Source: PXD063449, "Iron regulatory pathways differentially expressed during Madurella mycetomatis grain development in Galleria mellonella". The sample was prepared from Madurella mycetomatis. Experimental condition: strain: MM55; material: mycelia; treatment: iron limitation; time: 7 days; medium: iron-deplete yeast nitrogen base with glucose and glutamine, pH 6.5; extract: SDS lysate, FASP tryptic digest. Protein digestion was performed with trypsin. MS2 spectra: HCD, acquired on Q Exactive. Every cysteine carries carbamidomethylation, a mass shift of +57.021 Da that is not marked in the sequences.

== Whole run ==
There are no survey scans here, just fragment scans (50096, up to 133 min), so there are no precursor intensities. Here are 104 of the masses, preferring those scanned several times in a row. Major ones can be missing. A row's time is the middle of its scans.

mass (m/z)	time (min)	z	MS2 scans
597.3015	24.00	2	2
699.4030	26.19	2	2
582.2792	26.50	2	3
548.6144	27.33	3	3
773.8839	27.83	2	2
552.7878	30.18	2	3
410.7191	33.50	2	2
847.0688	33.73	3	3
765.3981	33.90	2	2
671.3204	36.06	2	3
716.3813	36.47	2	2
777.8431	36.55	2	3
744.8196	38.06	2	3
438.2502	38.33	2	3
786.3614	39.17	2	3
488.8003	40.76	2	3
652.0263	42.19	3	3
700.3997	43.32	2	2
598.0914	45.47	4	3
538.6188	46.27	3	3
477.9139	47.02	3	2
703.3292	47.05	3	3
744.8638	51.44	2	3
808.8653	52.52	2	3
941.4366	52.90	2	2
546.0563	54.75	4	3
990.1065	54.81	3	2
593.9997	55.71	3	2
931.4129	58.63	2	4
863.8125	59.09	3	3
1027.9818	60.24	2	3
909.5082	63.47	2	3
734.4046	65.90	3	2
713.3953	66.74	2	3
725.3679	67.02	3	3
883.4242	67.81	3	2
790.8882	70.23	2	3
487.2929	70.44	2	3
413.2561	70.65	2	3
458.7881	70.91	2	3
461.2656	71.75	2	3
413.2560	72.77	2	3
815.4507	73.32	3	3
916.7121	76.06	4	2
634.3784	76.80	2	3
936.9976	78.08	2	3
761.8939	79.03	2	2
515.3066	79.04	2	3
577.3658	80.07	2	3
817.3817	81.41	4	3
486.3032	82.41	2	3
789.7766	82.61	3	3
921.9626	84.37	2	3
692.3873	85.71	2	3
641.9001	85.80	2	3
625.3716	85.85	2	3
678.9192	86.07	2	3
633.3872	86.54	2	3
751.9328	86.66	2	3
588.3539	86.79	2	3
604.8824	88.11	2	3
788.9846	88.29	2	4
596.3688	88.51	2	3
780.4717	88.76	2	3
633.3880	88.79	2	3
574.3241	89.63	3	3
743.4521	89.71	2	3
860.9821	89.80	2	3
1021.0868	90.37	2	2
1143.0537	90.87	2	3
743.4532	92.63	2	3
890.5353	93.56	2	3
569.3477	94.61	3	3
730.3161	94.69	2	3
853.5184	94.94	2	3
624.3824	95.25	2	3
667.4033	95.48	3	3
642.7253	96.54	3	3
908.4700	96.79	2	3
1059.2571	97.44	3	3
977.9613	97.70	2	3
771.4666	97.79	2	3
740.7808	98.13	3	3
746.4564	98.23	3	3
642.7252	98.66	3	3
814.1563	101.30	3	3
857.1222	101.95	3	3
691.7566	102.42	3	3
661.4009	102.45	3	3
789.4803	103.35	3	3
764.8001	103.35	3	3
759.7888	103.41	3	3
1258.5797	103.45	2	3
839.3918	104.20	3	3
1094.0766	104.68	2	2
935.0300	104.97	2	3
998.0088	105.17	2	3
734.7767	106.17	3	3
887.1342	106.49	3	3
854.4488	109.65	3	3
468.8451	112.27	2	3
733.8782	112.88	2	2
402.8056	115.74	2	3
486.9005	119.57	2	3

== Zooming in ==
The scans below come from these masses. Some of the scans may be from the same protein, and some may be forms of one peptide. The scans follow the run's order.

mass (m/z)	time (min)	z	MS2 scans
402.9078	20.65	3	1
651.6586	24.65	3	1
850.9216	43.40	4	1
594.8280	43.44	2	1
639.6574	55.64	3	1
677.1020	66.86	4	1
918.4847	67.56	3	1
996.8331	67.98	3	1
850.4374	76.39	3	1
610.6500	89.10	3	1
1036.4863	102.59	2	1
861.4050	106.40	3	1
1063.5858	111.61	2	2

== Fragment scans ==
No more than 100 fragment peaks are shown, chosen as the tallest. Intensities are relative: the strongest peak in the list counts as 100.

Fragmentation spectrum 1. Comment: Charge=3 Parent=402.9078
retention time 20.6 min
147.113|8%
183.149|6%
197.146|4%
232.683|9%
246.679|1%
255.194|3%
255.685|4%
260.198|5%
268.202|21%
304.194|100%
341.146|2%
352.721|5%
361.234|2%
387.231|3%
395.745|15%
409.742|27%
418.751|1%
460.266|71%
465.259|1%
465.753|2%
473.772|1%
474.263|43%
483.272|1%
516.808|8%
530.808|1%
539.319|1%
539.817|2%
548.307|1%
Peak labels: y1 (147.113), y2 (260.198), y7++ (418.751), y8++ (483.272), b8++ (474.263), b9++ (530.808), y7-H2O++ (409.742), b8-H2O++ (465.259), b8-NH3++ (465.753)
Likeliest peptide: LKETFLTNLK
Estimated probability: 25%

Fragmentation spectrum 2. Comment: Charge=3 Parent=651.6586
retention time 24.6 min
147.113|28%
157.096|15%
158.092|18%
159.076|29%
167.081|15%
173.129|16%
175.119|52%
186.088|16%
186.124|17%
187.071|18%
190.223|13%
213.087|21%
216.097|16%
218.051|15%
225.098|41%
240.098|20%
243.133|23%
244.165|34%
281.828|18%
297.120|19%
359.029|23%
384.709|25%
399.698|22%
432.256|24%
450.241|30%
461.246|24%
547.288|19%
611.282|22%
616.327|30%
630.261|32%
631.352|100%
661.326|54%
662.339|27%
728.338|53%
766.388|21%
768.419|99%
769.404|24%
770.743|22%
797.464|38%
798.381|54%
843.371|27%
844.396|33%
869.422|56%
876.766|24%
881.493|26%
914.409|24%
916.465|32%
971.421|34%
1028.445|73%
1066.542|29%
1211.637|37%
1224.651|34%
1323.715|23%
Peak labels: y1 (175.119), y5 (461.246), y7 (631.352), y8 (768.419), y8++ (384.709), y9 (881.493), y13 (1224.651), y14 (1323.715), b2 (225.098), b6 (630.261), y1-NH3 (158.092), internal GSA (216.097)
Likeliest peptide: HSYGGQVGTNALHGLGSAAR
Estimated probability: 90%

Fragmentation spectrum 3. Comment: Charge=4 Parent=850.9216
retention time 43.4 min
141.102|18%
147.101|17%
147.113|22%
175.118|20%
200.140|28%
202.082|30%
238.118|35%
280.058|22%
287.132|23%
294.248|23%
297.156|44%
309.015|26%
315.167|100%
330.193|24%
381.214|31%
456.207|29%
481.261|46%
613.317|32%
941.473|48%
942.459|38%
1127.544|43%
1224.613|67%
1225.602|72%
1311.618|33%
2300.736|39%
Peak labels: y1 (147.113), y9 (941.473), y10 (1127.544), y11 (1224.613), b2 (202.082), b3 (315.167), b3-H2O (297.156), internal PKDD (456.207)
Likeliest peptide: NSLVAPTISAPKDDPN(deam)GQNPASPWGPNDASRPK with an M+1 precursor
Estimated probability: 40%
Could also be: NSLVAPTISAPKDDPNGQN(deam)PASPWGPNDASRPK with an M+1 precursor, 10%; NSLVAPTISAPKDDPNGQNPASPWGPN(deam)DASRPK with an M+1 precursor, 5%

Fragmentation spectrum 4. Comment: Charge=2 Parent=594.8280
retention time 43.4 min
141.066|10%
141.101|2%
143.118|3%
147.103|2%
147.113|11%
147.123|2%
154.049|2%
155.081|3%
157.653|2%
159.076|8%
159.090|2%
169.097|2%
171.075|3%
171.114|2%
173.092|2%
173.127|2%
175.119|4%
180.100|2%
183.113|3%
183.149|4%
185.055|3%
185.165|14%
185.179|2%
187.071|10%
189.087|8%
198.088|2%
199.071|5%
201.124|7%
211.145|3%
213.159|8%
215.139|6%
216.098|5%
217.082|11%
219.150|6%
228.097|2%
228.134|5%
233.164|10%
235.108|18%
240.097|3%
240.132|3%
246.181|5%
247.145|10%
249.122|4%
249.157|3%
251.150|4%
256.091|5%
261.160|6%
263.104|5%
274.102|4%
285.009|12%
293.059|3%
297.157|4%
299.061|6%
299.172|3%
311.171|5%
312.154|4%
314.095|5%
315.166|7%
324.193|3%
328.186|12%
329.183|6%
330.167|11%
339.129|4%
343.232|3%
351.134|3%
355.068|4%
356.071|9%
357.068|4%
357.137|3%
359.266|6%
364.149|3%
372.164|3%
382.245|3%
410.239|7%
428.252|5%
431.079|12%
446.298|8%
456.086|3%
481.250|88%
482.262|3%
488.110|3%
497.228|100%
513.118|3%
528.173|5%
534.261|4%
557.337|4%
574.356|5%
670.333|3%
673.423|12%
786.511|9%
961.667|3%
Peak labels: y1 (147.113), y2 (246.181), y3 (359.266), y4 (446.298), y5 (574.356), y6 (673.423), y7 (786.511), b2 (187.071), b3 (274.102), y5-NH3 (557.337), b3-H2O (256.091), a2 (159.076)
Likeliest peptide: ADSELVQSLVK
Estimated probability: 90%

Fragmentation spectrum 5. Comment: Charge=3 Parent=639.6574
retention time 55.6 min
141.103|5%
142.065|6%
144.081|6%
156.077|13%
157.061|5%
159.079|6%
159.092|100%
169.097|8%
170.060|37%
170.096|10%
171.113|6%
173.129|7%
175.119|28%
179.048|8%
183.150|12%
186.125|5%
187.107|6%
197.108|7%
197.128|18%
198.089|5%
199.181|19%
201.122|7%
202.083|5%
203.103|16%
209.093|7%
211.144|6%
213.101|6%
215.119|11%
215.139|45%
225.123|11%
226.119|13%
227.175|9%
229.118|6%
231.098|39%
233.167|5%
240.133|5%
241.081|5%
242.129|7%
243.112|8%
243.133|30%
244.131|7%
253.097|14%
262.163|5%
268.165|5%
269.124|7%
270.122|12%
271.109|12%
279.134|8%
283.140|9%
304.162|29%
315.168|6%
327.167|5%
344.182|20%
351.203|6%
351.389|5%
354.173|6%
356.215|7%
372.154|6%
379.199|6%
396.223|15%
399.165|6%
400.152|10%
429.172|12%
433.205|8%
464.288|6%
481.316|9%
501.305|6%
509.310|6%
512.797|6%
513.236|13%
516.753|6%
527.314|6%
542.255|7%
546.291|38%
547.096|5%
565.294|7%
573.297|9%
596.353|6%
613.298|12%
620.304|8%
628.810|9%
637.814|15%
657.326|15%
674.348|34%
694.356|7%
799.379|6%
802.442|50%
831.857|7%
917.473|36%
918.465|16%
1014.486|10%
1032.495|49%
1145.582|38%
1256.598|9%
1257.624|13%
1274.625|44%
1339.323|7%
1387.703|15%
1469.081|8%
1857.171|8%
Peak labels: y1 (175.119), y2 (304.162), y3 (433.205), y4 (546.291), y5 (674.348), y6 (802.442), y7 (917.473), y8 (1032.495), y8++ (516.753), y9 (1145.582), y9++ (573.297), y10 (1274.625), y10++ (637.814), y11 (1387.703), y11++ (694.356), y5-NH3 (657.326), y8-H2O (1014.486), y10-H2O++ (628.810), b2-H2O (270.122), b3-H2O (399.165), internal LI-CO (199.181), internal LD-CO (201.122), internal TE-CO (203.103), internal EL-CO (215.139), internal EL-H2O (225.123), internal LI (227.175), internal LD (229.118), internal TE (231.098), internal EL (243.133), internal DK (244.131), internal TEL (344.182), imm(W) (159.092)
Likeliest peptide: WTELIELDDKQLEER
Estimated probability: 99%

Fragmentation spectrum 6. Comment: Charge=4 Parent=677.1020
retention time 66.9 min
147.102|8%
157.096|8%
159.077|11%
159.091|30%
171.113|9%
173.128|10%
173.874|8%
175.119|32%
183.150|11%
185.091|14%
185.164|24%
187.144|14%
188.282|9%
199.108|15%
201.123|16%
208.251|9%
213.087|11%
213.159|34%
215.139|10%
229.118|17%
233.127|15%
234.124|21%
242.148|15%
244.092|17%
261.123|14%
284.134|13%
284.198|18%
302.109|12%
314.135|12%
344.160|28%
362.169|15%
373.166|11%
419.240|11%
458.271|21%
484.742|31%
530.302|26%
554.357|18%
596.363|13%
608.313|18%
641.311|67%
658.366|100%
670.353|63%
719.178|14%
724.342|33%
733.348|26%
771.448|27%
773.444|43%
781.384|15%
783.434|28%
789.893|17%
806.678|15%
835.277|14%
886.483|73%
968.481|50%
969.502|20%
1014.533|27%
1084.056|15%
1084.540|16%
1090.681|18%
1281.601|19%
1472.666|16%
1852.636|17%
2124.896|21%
Peak labels: y1 (175.119), y5 (658.366), y6 (771.448), y7 (886.483), y8 (1014.533), b5 (530.302), b9 (968.481), b9++ (484.742), b12 (1281.601), b12++ (641.311), b14++ (733.348), b15++ (789.893), b14-H2O++ (724.342), b15-NH3++ (781.384), internal PS-CO (157.096), internal GT (159.077), internal PT-CO (171.113), internal SL-CO (173.128), internal PS (185.091), internal PT (199.108), internal SL (201.123), internal DP (213.087), internal DI (229.118), internal LQ (242.148), internal QD (244.092), internal DPT (314.135), imm(W) (159.091)
Likeliest peptide: RGTSKPPEDPTDPSLLQDIPSWLR
Estimated probability: 90%

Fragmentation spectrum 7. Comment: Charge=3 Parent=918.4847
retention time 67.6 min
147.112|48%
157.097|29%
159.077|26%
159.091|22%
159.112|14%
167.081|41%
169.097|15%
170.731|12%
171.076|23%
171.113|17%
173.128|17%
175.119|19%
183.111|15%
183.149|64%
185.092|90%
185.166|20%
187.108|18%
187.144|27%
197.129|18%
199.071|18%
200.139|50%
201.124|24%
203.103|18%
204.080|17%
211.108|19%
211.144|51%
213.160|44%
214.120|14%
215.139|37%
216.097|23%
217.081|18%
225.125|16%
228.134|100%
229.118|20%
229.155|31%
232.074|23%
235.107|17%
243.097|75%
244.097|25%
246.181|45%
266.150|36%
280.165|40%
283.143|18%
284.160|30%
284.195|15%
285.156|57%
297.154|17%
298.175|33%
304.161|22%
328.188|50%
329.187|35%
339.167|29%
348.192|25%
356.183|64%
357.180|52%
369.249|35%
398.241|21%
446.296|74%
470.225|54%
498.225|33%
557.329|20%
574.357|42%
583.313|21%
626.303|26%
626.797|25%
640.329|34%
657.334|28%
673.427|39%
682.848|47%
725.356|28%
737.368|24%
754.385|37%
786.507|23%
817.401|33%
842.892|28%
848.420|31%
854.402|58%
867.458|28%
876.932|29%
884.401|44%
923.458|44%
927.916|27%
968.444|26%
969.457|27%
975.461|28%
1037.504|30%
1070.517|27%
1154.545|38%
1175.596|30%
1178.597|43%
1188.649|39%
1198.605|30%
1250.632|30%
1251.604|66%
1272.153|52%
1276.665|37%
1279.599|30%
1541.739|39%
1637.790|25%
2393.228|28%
Peak labels: y1 (147.112), y2 (246.181), y4 (446.296), y5 (574.357), y6 (673.427), y7 (786.507), y11 (1188.649), y22++ (1178.597), b2 (211.144), b3 (298.175), b6 (640.329), b8 (867.458), b13++ (682.848), y2-NH3 (229.155), y4-NH3++ (215.139), y5-NH3 (557.329), b3-H2O (280.165), b19-NH3++ (975.461), a2 (183.149), internal PSV-H2O (266.150), internal PSV (284.160)
Likeliest peptide: LPSVNEARPPTSDLSADSELVQSLVK with an M+1 precursor
Estimated probability: 99%

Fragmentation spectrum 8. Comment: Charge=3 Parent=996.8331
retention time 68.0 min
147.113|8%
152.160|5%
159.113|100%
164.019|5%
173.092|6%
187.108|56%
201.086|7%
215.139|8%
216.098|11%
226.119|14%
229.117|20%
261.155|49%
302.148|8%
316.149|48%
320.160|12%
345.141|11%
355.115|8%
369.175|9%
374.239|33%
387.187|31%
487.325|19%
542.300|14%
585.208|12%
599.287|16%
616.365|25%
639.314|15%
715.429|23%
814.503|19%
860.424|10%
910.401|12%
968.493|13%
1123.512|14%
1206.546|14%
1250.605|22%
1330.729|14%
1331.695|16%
Peak labels: y1 (147.113), y2 (261.155), y3 (374.239), y4 (487.325), y5 (616.365), y6 (715.429), y7 (814.503), y12 (1330.729), b2 (187.108), b3 (316.149), b4 (387.187), b4-H2O (369.175), a2 (159.113), internal TA (173.092), internal EA (201.086), internal TL (215.139), internal SQ (216.098), internal VE (229.117), internal AFT-H2O (302.148), internal AFT (320.160), internal SQE (345.141), internal GHC (355.115)
Likeliest peptide: SVEAFTLETGHCPNLTASQEVVEIINK with an M+2 precursor
Estimated probability: 85%

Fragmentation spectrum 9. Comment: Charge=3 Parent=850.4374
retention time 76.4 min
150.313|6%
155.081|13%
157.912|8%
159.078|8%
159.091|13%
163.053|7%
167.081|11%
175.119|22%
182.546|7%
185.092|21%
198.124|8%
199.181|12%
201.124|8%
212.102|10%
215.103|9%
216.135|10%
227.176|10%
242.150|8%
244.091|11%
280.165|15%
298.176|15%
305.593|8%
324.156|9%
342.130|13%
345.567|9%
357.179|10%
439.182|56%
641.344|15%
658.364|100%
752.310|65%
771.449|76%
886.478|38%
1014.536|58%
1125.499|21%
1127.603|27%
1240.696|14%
Relative to scan 6, this peptide measures about 156.09 Da lighter. Shared peaks include scan 6's y1, y5, y6, y7 and y8. Shifted by that mass: that scan's b12 to 1125.499 (b11 here).
Peak labels: y1 (175.119), y5 (658.364), y6 (771.449), y7 (886.478), y8 (1014.536), y9 (1127.603), y10 (1240.696), b2 (159.078), b11 (1125.499), y5-NH3 (641.344), b4-NH3 (357.179), internal PS-H2O (167.081), internal PS (185.092), internal SK-H2O (198.124), internal LL-CO (199.181), internal SL (201.124), internal SK (216.135), internal LL (227.176), internal LQ (242.150), internal QD (244.091), internal PSL-H2O (280.165), internal PSL (298.176), internal PPE (324.156), internal PED (342.130), internal PPED (439.182), imm(W) (159.091)
Likeliest peptide: GTSKPPEDPTDPSLLQDIPSWLR
Estimated probability: 90%

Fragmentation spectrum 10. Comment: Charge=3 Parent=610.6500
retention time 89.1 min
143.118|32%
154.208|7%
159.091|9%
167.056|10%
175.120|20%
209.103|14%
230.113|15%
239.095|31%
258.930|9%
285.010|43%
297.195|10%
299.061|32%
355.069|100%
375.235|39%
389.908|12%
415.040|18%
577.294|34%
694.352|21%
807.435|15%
Peak labels: y1 (175.120), y3 (375.235), y5 (577.294), b7 (694.352), b8 (807.435), a2 (143.118)
Likeliest peptide: GIDSIHAILDAFSDSIR
Estimated probability: 90%

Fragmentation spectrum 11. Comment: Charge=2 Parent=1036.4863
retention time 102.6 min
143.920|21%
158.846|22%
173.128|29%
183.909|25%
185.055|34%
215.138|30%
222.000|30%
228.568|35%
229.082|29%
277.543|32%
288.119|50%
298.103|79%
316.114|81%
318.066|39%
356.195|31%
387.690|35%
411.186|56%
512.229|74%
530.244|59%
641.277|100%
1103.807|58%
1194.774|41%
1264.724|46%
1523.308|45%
Peak labels: no assignments
Likeliest peptide: unassigned

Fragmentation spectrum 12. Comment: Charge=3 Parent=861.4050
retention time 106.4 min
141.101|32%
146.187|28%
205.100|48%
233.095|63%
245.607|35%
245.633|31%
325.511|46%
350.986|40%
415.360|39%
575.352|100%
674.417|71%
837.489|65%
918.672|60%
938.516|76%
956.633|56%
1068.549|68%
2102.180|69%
Peak labels: y5 (575.352), y6 (674.417), y7 (837.489), y8 (938.516), b2 (233.095), a2 (205.100)
Likeliest peptide: TMFFGEDSSAEAEIETYVSTLVR
Estimated probability: 60%

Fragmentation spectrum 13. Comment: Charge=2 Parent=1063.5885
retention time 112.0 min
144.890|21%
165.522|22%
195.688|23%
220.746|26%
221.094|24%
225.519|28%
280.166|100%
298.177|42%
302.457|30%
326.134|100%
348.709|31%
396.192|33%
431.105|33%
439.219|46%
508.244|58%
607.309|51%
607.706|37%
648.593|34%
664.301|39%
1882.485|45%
Peak labels: b3 (326.134), b4 (439.219), b5-H2O (508.244), b6-H2O (607.309), internal PLS-H2O (280.166), internal PLS (298.177)
Likeliest peptide: (ac)-ADPLSVSASVVAVVTAAIQSAK
Estimated probability: 50%

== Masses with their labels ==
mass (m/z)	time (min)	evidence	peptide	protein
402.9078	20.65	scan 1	LKETFLTNLK (only a guess)	Transport protein USO1 (A0A175WDS1), if the peptide is right
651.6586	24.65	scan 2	HSYGGQVGTNALHGLGSAAR	Methylesterase 18 (A0A175WA99)
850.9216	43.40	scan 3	NSLVAPTISAPKDDPN(deam)GQNPASPWGPNDASRPK with an M+1 precursor (only a guess)	RNA-binding protein VTS1 (A0A175W955), if the peptide is right
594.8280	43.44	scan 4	ADSELVQSLVK	Methylesterase 18 (A0A175WA99)
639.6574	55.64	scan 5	WTELIELDDKQLEER	RNA-binding protein VTS1 (A0A175W955)
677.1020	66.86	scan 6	RGTSKPPEDPTDPSLLQDIPSWLR	RNA-binding protein VTS1 (A0A175W955)
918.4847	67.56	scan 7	LPSVNEARPPTSDLSADSELVQSLVK with an M+1 precursor	Methylesterase 18 (A0A175WA99)
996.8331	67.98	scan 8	SVEAFTLETGHCPNLTASQEVVEIINK with an M+2 precursor	Methylesterase 18 (A0A175WA99)
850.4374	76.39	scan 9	GTSKPPEDPTDPSLLQDIPSWLR	RNA-binding protein VTS1 (A0A175W955)
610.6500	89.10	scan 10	GIDSIHAILDAFSDSIR	Transport protein USO1 (A0A175WDS1)
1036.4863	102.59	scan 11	not assigned	-
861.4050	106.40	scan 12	TMFFGEDSSAEAEIETYVSTLVR (uncertain)	Methylesterase 18 (A0A175WA99), if the peptide is right
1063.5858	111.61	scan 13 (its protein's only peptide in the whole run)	(ac)-ADPLSVSASVVAVVTAAIQSAK (only a guess)	Azaphilone pigments biosynthesis cluster protein L N-terminal domain-containing protein (A0A175VPC6), if the peptide is right (rests on one peptide)

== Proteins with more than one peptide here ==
- Scans 2, 4, 7 and 8: 4 peptides of Methylesterase 18 (MMYC01_203277, A0A175WA99). These scans cover residues 41-66, 80-99 and 228-254 of its 259 residues. Scan 12 may belong here too.
- Scans 5, 6 and 9: 3 peptides of RNA-binding protein VTS1 (MMYC01_203113, A0A175W955). These scans cover residues 522-545 and 561-575 of its 603 residues. Scan 3 may belong here too.